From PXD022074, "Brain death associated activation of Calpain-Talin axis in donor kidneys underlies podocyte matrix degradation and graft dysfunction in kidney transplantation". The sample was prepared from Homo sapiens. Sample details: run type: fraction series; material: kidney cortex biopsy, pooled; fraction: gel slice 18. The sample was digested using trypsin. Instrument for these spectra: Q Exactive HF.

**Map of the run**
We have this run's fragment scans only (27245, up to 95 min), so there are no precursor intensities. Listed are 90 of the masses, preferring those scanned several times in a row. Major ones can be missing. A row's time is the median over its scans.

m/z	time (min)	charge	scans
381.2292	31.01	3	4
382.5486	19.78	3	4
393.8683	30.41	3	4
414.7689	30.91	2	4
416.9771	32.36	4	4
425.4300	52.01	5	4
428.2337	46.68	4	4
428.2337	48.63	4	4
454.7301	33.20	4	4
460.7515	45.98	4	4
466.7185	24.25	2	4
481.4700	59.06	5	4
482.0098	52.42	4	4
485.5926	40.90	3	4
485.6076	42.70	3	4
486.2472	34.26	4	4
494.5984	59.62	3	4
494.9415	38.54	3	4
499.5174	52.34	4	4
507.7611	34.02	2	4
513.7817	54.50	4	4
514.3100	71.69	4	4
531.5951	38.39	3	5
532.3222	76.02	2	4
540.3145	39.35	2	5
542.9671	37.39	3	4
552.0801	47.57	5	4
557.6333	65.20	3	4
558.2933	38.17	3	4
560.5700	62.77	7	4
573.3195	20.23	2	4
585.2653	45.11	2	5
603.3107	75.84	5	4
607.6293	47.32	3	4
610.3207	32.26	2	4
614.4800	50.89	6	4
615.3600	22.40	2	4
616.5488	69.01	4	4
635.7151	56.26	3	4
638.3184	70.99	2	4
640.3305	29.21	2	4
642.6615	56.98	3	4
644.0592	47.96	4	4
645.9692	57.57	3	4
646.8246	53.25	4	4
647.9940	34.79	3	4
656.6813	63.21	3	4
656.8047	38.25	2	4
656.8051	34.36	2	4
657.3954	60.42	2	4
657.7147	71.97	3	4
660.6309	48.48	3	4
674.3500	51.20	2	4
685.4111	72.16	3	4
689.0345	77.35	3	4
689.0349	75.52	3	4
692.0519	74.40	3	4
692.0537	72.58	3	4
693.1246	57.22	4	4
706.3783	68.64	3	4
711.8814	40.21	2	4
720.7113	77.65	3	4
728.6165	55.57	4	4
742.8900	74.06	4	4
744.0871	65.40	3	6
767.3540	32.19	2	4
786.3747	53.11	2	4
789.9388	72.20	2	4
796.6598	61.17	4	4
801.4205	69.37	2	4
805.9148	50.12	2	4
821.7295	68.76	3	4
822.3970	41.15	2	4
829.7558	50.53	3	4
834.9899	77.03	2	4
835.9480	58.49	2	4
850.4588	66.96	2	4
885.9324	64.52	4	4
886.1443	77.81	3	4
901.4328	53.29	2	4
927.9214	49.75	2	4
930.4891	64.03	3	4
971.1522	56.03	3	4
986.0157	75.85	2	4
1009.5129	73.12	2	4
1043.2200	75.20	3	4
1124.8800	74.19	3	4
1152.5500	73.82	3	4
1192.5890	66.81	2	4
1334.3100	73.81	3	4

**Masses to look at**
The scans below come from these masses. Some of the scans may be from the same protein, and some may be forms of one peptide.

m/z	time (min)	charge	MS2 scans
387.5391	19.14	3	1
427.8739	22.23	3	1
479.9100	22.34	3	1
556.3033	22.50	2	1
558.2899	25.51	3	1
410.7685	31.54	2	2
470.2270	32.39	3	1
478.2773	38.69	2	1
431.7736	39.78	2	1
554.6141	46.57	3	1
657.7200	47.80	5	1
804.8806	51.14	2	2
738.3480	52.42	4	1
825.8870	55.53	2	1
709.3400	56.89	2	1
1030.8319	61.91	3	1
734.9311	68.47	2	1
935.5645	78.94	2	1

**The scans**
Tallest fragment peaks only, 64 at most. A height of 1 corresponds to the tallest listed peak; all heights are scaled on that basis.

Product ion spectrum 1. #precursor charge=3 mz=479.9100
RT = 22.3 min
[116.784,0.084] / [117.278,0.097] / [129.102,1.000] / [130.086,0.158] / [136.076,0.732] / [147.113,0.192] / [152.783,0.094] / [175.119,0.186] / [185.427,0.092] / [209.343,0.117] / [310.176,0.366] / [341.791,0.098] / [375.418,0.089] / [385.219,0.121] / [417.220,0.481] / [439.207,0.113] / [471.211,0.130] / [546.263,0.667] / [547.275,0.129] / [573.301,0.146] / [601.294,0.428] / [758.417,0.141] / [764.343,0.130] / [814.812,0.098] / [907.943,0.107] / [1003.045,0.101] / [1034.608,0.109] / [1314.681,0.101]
Matched peaks: 175.119 [y1 +R]; 417.220 [y4 +GGQ]; 546.263 [y5 +E]; 385.219 [b3 +RLD]; 601.294 [b5 +SE]; 573.301 [a5]; 136.076 [imm. Y]
Sequence: RLDSEYKEGGQR - 99%

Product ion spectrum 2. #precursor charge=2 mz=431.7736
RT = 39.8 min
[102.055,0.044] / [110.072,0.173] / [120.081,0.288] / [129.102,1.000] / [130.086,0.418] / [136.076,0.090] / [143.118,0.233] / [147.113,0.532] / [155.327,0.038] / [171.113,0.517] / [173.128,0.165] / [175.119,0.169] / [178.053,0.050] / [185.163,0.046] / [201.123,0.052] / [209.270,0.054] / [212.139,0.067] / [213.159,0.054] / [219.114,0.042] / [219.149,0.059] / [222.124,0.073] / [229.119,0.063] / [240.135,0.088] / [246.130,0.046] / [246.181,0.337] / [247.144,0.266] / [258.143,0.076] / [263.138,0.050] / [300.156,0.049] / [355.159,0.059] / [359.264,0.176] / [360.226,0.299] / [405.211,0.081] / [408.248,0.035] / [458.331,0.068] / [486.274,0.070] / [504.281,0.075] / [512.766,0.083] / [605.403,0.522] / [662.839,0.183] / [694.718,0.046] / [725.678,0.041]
Matched peaks: 147.113 [y1 +K]; 246.181 [y2 +V]; 359.264 [y3 +L]; 458.331 [y4 +V]; 605.403 [y5 +F]; 258.143 [b2 +(ac)-SK]; 405.211 [b3 +F]; 504.281 [b4 +V]; 129.102 [y1-H2O]; 130.086 [y1-NH3]; 240.135 [b2-H2O]; 486.274 [b4-H2O]; 102.055 [a1]; 185.163 [internal VL-CO]; 213.159 [internal VL]; 219.149 [internal FV-CO]; 247.144 [internal FV]; 360.226 [internal FVL]; 120.081 [imm. F]
Sequence: (ac)-SKFVLVK - 85%

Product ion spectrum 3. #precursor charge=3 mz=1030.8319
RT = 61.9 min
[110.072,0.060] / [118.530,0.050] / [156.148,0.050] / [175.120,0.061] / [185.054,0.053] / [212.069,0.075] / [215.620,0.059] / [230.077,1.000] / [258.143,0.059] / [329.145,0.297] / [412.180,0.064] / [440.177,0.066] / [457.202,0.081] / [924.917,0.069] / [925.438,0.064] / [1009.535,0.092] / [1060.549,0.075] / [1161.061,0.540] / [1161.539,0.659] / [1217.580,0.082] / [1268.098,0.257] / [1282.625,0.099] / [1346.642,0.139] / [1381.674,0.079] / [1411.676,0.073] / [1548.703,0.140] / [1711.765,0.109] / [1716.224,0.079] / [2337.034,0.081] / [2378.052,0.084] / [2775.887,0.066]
Matched peaks: 175.120 [y1 +R]; 1009.535 [y9]; 1282.625 [y12 +GTD]; 1411.676 [y13 +E]; 1548.703 [y14 +H]; 1711.765 [y15 +Y]; 924.917 [y16++ +H]; 1161.061 [y20++]; 1217.580 [y21++ +L]; 1268.098 [y22++ +T]; 1381.674 [y25++ +AGV]; 230.077 [b2 +DN]; 329.145 [b3 +V]; 457.202 [b5 +AG]; 212.069 [b2-H2O]; 440.177 [b5-NH3]; 258.143 [internal GVT]; 110.072 [imm. H]
Sequence: DNVAGVTLPVFEHYHEGTDSYELTGLAR - 90%

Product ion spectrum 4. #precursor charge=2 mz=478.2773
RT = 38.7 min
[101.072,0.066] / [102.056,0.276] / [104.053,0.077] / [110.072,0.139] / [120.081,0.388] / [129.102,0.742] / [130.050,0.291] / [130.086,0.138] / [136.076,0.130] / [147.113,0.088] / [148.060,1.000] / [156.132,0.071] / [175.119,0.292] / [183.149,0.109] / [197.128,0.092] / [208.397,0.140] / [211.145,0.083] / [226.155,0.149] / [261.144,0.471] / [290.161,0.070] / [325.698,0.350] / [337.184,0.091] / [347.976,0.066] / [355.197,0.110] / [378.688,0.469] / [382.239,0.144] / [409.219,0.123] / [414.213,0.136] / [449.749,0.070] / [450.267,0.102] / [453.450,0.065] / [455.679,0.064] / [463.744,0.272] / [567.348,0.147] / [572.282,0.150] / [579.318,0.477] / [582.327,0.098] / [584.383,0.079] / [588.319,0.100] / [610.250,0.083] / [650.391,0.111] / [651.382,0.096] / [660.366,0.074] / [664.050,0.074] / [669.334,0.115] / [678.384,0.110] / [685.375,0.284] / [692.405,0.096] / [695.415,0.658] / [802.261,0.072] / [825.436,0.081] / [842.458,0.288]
Matched peaks: 148.060 [y1 +E]; 261.144 [y2 +L]; 842.458 [y7]; 211.145 [b2 +LP]; 567.348 [b5 +KEV]; 695.415 [b6 +Q]; 130.050 [y1-H2O]; 825.436 [y7-NH3]; 450.267 [b4-H2O]; 678.384 [b6-NH3]; 183.149 [a2]; 337.184 [internal PKE-H2O]; 355.197 [internal PKE]; 582.327 [internal PKEVQ]; 101.072 [imm. Q]; 102.056 [imm. E]
Sequence: LPKEVQLE - 98%

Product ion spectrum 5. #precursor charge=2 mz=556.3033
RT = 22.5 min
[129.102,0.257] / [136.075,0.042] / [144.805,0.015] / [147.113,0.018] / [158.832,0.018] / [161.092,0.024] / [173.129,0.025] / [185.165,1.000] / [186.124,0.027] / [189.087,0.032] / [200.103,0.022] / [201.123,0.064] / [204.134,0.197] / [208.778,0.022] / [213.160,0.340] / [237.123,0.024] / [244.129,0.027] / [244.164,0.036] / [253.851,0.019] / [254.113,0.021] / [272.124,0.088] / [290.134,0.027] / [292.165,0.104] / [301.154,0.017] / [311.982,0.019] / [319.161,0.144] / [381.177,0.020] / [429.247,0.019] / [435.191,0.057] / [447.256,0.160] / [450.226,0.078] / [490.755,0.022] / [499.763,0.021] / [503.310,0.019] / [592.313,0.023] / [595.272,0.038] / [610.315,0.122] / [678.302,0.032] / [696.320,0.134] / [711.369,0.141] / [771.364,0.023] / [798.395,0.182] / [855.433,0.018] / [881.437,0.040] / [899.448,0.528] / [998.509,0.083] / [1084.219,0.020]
Matched peaks: 147.113 [y1 +K]; 204.134 [y2 +G]; 319.161 [y3 +D]; 447.256 [y4 +K]; 610.315 [y5 +Y]; 711.369 [y6 +T]; 798.395 [y7 +S]; 899.448 [y8 +T]; 450.226 [y8++]; 998.509 [y9 +V]; 499.763 [y9++]; 213.160 [b2 +IV]; 129.102 [y1-H2O]; 186.124 [y2-H2O]; 301.154 [y3-H2O]; 429.247 [y4-H2O]; 592.313 [y5-H2O]; 881.437 [y8-H2O]; 490.755 [y9-H2O++]; 185.165 [a2]; 161.092 [internal TS-CO]; 173.129 [internal VT-CO]; 189.087 [internal TS]; 201.123 [internal VT]; 244.129 [internal KD]; 272.124 [internal TST-H2O]; 290.134 [internal TST]; 292.165 [internal YK]; 136.075 [imm. Y]
Sequence: IVTSTYKDGK - 99%

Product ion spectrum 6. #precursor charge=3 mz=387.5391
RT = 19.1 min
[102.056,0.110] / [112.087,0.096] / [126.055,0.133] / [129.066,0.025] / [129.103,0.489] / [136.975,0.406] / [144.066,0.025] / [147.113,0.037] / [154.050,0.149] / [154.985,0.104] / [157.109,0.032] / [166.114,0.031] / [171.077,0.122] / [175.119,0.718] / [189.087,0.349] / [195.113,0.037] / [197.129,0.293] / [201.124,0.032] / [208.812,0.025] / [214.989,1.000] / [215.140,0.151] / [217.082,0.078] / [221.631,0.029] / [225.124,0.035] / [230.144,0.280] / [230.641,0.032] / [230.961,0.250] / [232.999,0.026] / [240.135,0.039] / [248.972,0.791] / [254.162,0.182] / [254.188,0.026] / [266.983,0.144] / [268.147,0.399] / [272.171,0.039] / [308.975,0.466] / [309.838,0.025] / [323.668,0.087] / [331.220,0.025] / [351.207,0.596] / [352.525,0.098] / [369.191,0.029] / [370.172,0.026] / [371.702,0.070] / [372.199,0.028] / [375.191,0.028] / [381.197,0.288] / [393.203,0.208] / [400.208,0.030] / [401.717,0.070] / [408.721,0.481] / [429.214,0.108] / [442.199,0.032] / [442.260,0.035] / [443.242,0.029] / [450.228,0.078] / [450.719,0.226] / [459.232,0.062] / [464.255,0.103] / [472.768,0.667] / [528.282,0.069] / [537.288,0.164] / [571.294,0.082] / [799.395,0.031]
Matched peaks: 175.119 [y1 +R]; 331.220 [y2 +R]; 166.114 [y2++]; 230.144 [y3++ +Q]; 351.207 [y5++ +LE]; 408.721 [y6++ +D]; 472.768 [y7++ +K]; 537.288 [y8++ +E]; 217.082 [b2 +SE]; 157.109 [y1-H2O]; 221.631 [y3-NH3++]; 571.294 [y4-NH3]; 400.208 [y6-NH3++]; 464.255 [y7-NH3++]; 528.282 [y8-H2O++]; 189.087 [a2]; 102.056 [imm. E]; 112.087 [imm. R-NH3]
Sequence: SEKDLEQRR - 99%

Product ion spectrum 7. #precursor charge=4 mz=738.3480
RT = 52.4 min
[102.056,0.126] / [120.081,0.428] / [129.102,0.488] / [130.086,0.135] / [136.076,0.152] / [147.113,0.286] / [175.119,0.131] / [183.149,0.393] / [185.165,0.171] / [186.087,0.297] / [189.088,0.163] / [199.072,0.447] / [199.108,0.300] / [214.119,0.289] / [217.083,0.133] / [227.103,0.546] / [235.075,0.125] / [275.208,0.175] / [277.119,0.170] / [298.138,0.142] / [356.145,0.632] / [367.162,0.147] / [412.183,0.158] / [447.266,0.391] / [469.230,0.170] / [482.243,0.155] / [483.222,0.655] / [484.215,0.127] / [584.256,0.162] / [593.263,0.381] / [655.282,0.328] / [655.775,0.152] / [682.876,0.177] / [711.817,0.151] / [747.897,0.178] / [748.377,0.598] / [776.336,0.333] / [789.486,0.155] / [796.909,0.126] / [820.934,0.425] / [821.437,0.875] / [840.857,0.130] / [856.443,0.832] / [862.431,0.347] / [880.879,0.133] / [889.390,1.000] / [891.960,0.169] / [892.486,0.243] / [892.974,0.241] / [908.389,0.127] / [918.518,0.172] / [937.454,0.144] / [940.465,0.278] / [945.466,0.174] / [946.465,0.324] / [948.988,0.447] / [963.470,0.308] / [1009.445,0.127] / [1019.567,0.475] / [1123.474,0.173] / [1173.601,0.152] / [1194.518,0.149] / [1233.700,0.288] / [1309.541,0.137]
Matched peaks: 175.119 [y1 +R]; 447.266 [y4 +KGS]; 908.389 [y8]; 1009.445 [y9 +T]; 1123.474 [y10 +N]; 1194.518 [y11 +A]; 1309.541 [y12 +D]; 655.282 [y12++]; 711.817 [y13++ +I]; 776.336 [y14++ +E]; 840.857 [y15++ +E]; 889.390 [y16++ +P]; 593.263 [y16+++]; 748.377 [b6]; 862.431 [b7 +N]; 963.470 [b8 +T]; 482.243 [b8++]; 1173.601 [b10 +PL]; 821.437 [b14++]; 880.879 [y16-NH3++]; 945.466 [b8-H2O]; 946.465 [b8-NH3]; 356.145 [internal PEE]; 469.230 [internal LPEE]; 584.256 [internal PEEID]; 102.056 [imm. E]; 136.076 [imm. Y]
Sequence: KLDDYLNTPLPEEIDANTC(cam)GEDKGSR - 99%

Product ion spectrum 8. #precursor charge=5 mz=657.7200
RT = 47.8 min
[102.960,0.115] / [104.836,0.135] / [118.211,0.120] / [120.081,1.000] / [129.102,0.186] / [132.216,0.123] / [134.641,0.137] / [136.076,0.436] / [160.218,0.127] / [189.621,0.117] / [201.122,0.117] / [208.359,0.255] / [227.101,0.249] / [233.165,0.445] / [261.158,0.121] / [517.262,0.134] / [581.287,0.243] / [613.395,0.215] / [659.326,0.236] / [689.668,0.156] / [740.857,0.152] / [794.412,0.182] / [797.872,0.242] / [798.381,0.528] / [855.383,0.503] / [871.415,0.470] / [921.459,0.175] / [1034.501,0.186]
Matched peaks: 794.412 [y6]; 581.287 [y9++ +ETH]; 659.326 [y11++ +GV]; 740.857 [y12++ +Y]; 798.381 [y13++ +N(deam)]; 921.459 [y15++ +VF]; 1034.501 [y17++ +PE]; 201.122 [internal LS]; 227.101 [internal PE]; 120.081 [imm. F]; 136.076 [imm. Y]
Sequence: ATDKDITGTLSNPEVFN(deam)YGVETHEAYKQR - 45% or ATDKDITGTLSN(deam)PEVFNYGVETHEAYKQR - 15% or ATDKDITGTLSNPEVFNYGVETHEAYKQR picked at isotope +1 - 10%

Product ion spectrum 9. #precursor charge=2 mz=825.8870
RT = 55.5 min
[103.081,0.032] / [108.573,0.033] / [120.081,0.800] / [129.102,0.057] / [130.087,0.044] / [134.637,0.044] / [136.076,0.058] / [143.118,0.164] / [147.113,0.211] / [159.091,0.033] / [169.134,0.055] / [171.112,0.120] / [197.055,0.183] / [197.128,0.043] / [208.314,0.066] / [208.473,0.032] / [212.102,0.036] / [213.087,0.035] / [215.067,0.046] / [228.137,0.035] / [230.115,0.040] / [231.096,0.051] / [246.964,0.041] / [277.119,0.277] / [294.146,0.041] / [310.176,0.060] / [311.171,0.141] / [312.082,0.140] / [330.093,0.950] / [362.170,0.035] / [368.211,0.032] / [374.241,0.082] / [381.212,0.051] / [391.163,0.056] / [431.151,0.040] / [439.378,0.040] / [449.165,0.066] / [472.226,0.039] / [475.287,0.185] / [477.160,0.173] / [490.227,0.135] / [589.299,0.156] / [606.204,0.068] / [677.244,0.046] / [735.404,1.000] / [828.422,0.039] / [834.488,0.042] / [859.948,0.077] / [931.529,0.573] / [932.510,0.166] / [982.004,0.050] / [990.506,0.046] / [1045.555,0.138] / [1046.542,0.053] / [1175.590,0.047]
Matched peaks: 147.113 [y1 +K]; 374.241 [y4 +GAV]; 475.287 [y5 +T]; 735.404 [y7 +PY]; 368.211 [y7++]; 931.529 [y9 +PV]; 1045.555 [y10 +N]; 215.067 [b2 +(ac)-DG]; 330.093 [b3 +D]; 477.160 [b4 +F]; 606.204 [b5 +E]; 129.102 [y1-H2O]; 130.087 [y1-NH3]; 197.055 [b2-H2O]; 312.082 [b3-H2O]; 449.165 [a4]; 143.118 [internal AV-CO]; 169.134 [internal PV-CO]; 171.112 [internal AV]; 197.128 [internal PV]; 212.102 [internal NP]; 230.115 [internal TGA]; 277.119 [internal FE]; 311.171 [internal NPV]; 362.170 [internal PYT]; 391.163 [internal FEN]; 490.227 [internal PYTGA]; 589.299 [internal PYTGAV]; 120.081 [imm. F]; 136.076 [imm. Y]
Sequence: (ac)-DGDFENPVPYTGAVK - 85%

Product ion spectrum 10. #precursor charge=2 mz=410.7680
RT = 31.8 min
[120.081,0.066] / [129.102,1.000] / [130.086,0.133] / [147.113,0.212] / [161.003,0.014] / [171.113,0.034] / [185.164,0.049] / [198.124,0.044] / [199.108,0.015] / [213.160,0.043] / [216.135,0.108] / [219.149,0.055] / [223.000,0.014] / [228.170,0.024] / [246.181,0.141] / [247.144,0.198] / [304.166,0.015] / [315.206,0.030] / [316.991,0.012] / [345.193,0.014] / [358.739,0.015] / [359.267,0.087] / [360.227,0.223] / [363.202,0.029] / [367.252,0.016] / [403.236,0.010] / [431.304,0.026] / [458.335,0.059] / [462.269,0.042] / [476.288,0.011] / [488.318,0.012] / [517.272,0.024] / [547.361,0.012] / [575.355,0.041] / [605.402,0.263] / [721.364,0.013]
Against scan 2, the neutral mass is about 42.01 Da lighter. The peaks in common include scan 2's y1, y2, y3, y4 and y5. Moved by the same mass: scan 2's b2 to 216.135, b3 to 363.202, b4 to 462.269.
Matched peaks: 147.113 [y1 +K]; 246.181 [y2 +V]; 359.267 [y3 +L]; 458.335 [y4 +V]; 605.402 [y5 +F]; 367.252 [y6++ +K]; 216.135 [b2 +SK]; 363.202 [b3 +F]; 462.269 [b4 +V]; 575.355 [b5 +L]; 129.102 [y1-H2O]; 130.086 [y1-NH3]; 228.170 [y2-H2O]; 358.739 [y6-NH3++]; 198.124 [b2-H2O]; 199.108 [b2-NH3]; 345.193 [b3-H2O]; 547.361 [a5]; 185.164 [internal VL-CO]; 213.160 [internal VL]; 219.149 [internal FV-CO]; 247.144 [internal FV]; 360.227 [internal FVL]; 120.081 [imm. F]
Sequence: SKFVLVK - 99%

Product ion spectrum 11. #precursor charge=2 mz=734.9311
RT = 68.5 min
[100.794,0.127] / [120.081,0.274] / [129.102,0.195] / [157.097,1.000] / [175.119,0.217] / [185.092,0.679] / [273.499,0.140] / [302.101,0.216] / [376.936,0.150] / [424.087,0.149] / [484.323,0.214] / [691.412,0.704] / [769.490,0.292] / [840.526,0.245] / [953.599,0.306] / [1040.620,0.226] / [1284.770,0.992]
Matched peaks: 175.119 [y1 +R]; 484.323 [y4 +PVL]; 769.490 [y7 +TAL]; 840.526 [y8 +A]; 1284.770 [y12]; 691.412 [y13++ +P]; 185.092 [b2 +SP]; 157.097 [a2]; 120.081 [imm. F]
Sequence: SPPFSLATALPVLR - 99%

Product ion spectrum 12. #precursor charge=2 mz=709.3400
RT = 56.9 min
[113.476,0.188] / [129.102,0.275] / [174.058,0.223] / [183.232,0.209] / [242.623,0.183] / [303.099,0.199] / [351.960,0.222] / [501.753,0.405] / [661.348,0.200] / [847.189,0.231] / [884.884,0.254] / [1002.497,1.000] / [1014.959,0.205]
Matched peaks: 1002.497 [y9]; 501.753 [y9++]; 174.058 [b1 +(ac)-M]; 303.099 [b2 +E]
Sequence: (ac)-MEIPPTNYPASR - 45%

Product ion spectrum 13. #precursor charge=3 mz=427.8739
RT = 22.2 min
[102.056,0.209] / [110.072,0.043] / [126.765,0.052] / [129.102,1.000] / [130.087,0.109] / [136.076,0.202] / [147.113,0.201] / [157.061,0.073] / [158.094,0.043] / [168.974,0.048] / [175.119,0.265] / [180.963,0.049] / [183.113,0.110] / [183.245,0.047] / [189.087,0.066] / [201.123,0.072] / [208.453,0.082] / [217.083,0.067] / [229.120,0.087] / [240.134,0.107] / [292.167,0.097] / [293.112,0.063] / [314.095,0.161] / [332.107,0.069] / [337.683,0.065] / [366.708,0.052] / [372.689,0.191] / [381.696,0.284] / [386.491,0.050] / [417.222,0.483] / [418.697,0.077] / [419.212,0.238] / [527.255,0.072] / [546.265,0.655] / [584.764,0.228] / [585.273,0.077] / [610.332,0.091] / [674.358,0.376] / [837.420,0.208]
Relative to scan 1, this peptide measures about 156.11 Da lighter. The peaks in common include that scan's y1, y4 and y5.
Matched peaks: 175.119 [y1 +R]; 417.222 [y4 +GGQ]; 546.265 [y5 +E]; 674.358 [y6 +K]; 337.683 [y6++]; 837.420 [y7 +Y]; 419.212 [y7++]; 527.255 [y9++ +SE]; 584.764 [y10++ +D]; 229.120 [b2 +LD]; 158.094 [y1-NH3]; 201.123 [a2]; 189.087 [internal SE-CO]; 217.083 [internal SE]; 292.167 [internal YK]; 293.112 [internal EY]; 332.107 [internal DSE]; 102.056 [imm. E]; 136.076 [imm. Y]
Sequence: LDSEYKEGGQR - 99%

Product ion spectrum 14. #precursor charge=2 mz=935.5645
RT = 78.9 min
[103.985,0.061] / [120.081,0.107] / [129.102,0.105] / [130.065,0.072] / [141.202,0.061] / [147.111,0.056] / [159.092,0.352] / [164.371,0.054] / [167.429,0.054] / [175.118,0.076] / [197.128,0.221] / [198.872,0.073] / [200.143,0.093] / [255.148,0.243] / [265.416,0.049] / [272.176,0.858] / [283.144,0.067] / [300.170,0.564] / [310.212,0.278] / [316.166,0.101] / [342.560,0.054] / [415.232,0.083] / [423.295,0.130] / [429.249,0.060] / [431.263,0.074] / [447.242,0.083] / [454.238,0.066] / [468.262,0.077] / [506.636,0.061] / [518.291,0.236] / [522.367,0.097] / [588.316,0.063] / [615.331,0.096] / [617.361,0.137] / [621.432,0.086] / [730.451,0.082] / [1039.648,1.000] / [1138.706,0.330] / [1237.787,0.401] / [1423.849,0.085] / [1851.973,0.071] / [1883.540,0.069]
Matched peaks: 147.111 [y1 +K]; 431.263 [y4 +NGL]; 518.291 [y5 +S]; 617.361 [y6 +V]; 730.451 [y7 +I]; 1039.648 [y10 +PVL]; 1138.706 [y11 +V]; 1237.787 [y12 +V]; 300.170 [b2 +WL]; 447.242 [b3 +F]; 129.102 [y1-H2O]; 615.331 [b5-H2O]; 272.176 [a2]; 197.128 [internal VP]; 310.212 [internal PVL]; 423.295 [internal PVLI]; 522.367 [internal PVLIV]; 120.081 [imm. F]; 159.092 [imm. W]
Sequence: WLFSVVVPVLIVSNGLK - 99%

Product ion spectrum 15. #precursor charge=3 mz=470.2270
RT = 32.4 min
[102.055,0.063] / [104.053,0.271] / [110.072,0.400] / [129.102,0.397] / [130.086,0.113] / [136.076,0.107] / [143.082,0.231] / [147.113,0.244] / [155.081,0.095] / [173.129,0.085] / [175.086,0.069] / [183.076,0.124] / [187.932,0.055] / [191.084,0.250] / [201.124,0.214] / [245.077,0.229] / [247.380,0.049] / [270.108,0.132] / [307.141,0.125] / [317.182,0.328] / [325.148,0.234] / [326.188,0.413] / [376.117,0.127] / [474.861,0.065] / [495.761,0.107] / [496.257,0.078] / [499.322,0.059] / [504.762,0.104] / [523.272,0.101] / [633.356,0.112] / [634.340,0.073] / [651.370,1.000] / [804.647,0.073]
Matched peaks: 147.113 [y1 +K]; 651.370 [y6]; 326.188 [y6++]; 504.762 [y9++ +EDI]; 183.076 [b2 +(pyro)-QA]; 270.108 [b3 +S]; 129.102 [y1-H2O]; 130.086 [y1-NH3]; 634.340 [y6-NH3]; 495.761 [y9-H2O++]; 496.257 [y9-NH3++]; 155.081 [a2]; 245.077 [internal ED]; 376.117 [internal MED]; 102.055 [imm. E]; 104.053 [imm. M]; 110.072 [imm. H]
Sequence: (pyro)-QASMEDIPGRGHK - 90%

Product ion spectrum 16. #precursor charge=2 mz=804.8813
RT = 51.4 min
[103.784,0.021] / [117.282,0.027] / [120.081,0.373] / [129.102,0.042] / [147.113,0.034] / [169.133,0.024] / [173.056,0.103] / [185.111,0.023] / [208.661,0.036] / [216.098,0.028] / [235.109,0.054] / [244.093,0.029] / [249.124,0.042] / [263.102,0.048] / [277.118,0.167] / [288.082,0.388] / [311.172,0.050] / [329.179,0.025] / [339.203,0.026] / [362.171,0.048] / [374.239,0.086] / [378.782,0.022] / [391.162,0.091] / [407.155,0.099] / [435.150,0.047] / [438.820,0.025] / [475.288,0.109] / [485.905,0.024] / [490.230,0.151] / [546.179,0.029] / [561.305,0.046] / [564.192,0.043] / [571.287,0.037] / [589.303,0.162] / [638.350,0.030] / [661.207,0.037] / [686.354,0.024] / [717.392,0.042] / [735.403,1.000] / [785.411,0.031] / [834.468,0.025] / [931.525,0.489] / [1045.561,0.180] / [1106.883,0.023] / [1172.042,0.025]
Compared with scan 9, the neutral mass is about 42.01 Da lighter. Shared peaks include scan 9's y1, y4, y5, y7, y9 and y10. Moved by the same mass: scan 9's b2 to 173.056, b3 to 288.082, b4 to 435.150, b5 to 564.192.
Matched peaks: 147.113 [y1 +K]; 374.239 [y4 +GAV]; 475.288 [y5 +T]; 638.350 [y6 +Y]; 735.403 [y7 +P]; 834.468 [y8 +V]; 931.525 [y9 +P]; 1045.561 [y10 +N]; 173.056 [b2 +DG]; 288.082 [b3 +D]; 435.150 [b4 +F]; 564.192 [b5 +E]; 129.102 [y1-H2O]; 717.392 [y7-H2O]; 546.179 [b5-H2O]; 661.207 [b6-NH3]; 407.155 [a4]; 216.098 [internal EN-CO]; 235.109 [internal DF-CO]; 244.093 [internal EN]; 249.124 [internal FE-CO]; 263.102 [internal DF]; 277.118 [internal FE]; 311.172 [internal NPV]; 329.179 [internal TGAV]; 362.171 [internal PYT]; 391.162 [internal FEN]; 490.230 [internal PYTGA]; 120.081 [imm. F]
Sequence: DGDFENPVPYTGAVK - 99%

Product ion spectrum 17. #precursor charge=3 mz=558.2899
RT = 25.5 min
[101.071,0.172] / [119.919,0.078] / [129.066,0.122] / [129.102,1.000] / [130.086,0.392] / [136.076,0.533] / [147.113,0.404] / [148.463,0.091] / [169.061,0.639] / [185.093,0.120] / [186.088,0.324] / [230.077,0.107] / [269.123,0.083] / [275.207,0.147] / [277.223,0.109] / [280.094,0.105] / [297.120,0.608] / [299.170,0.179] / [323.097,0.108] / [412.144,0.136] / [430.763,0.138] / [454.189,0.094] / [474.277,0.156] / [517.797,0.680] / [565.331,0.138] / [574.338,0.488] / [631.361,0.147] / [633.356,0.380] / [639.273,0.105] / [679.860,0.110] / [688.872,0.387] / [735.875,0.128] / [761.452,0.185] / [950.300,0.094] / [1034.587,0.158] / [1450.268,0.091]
Matched peaks: 147.113 [y1 +K]; 275.207 [y2 +K]; 633.356 [y5 +ETQ]; 761.452 [y6 +K]; 430.763 [y7++ +V]; 474.277 [y8++ +S]; 1034.587 [y9 +S]; 517.797 [y9++]; 574.338 [y10++ +L]; 631.361 [y11++ +N]; 688.872 [y12++ +D]; 169.061 [b2 +(pyro)-QG]; 297.120 [b3 +Q]; 412.144 [b4 +D]; 639.273 [b6 +NL]; 129.102 [y1-H2O]; 130.086 [y1-NH3]; 565.331 [y10-H2O++]; 679.860 [y12-H2O++]; 280.094 [b3-NH3]; 269.123 [a3]; 186.088 [internal GQ]; 230.077 [internal DN]; 101.071 [imm. Q]
Sequence: (pyro)-QGQDNLSSVKETQKK - 99%

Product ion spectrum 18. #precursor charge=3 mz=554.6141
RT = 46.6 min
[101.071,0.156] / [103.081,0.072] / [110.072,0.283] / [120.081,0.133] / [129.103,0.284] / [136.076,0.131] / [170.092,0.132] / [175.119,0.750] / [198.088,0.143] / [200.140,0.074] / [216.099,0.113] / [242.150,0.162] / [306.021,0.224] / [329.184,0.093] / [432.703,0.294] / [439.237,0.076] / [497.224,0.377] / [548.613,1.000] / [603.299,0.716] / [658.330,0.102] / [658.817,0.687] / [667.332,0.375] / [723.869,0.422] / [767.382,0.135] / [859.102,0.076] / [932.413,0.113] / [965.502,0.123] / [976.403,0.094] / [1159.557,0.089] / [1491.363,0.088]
Matched peaks: 175.119 [y1 +R]; 432.703 [y7++]; 497.224 [y8++ +E]; 603.299 [y10++ +VI]; 667.332 [y11++ +Q]; 723.869 [y12++ +L]; 767.382 [y13++ +S]; 216.099 [b2 +QS]; 329.184 [b3 +L]; 976.403 [y8-NH3]; 658.330 [y11-H2O++]; 658.817 [y11-NH3++]; 198.088 [b2-H2O]; 439.237 [b4-H2O]; 101.071 [a1]; 548.613 [parent-H2O+++]; 242.150 [internal LQ]
Sequence: QSLQVIESAMERDR - 99%

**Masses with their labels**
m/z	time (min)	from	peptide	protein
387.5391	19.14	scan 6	SEKDLEQRR	ATP6V1D
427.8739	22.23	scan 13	LDSEYKEGGQR	TMEM19
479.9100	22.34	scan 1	RLDSEYKEGGQR	TMEM19
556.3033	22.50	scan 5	IVTSTYKDGK	CTSZ
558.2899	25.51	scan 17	(pyro)-QGQDNLSSVKETQKK	ERP29
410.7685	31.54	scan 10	SKFVLVK	ERP29
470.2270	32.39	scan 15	(pyro)-QASMEDIPGRGHK	LXN
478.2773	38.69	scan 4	LPKEVQLE	LXN
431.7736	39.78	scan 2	(ac)-SKFVLVK	ERP29
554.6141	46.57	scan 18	QSLQVIESAMERDR	CLPP
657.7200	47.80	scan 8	ATDKDITGTLSNPEVFN(deam)YGVETHEAYKQR (only a guess)	NQO2, if the peptide is right
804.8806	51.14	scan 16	DGDFENPVPYTGAVK	ERP29
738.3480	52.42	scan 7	KLDDYLNTPLPEEIDANTC(cam)GEDKGSR	CLIC5
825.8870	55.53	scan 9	(ac)-DGDFENPVPYTGAVK	ERP29
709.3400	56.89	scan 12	(ac)-MEIPPTNYPASR (only a guess)	LXN, if the peptide is right
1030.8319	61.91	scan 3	DNVAGVTLPVFEHYHEGTDSYELTGLAR	ATP6V1D
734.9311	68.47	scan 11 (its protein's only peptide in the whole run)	SPPFSLATALPVLR	UBXN2A (rests on one peptide)
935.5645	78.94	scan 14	WLFSVVVPVLIVSNGLK	TMEM19

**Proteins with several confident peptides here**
- Scans 1, 13 and 14: 3 peptides of Transmembrane protein 19 (TMEM19, Q96HH6). These scans cover residues 54-70 and 120-131 of its 336 residues.
- Scans 2, 9, 10, 16 and 17: 3 peptides of Endoplasmic reticulum resident protein 29 (ERP29, P30040). These scans cover residues 53-59, 123-137 and 183-197 of its 261 residues.
- Scans 3 and 6: 2 peptides of V-type proton ATPase subunit D (ATP6V1D, Q9Y5K8). These scans cover residues 99-126 and 216-224 of its 247 residues.
- Scans 4 and 15: 2 peptides of Latexin (LXN, Q9BS40). These scans cover residues 39-51 and 215-222 of its 222 residues. Scan 12 may belong here too.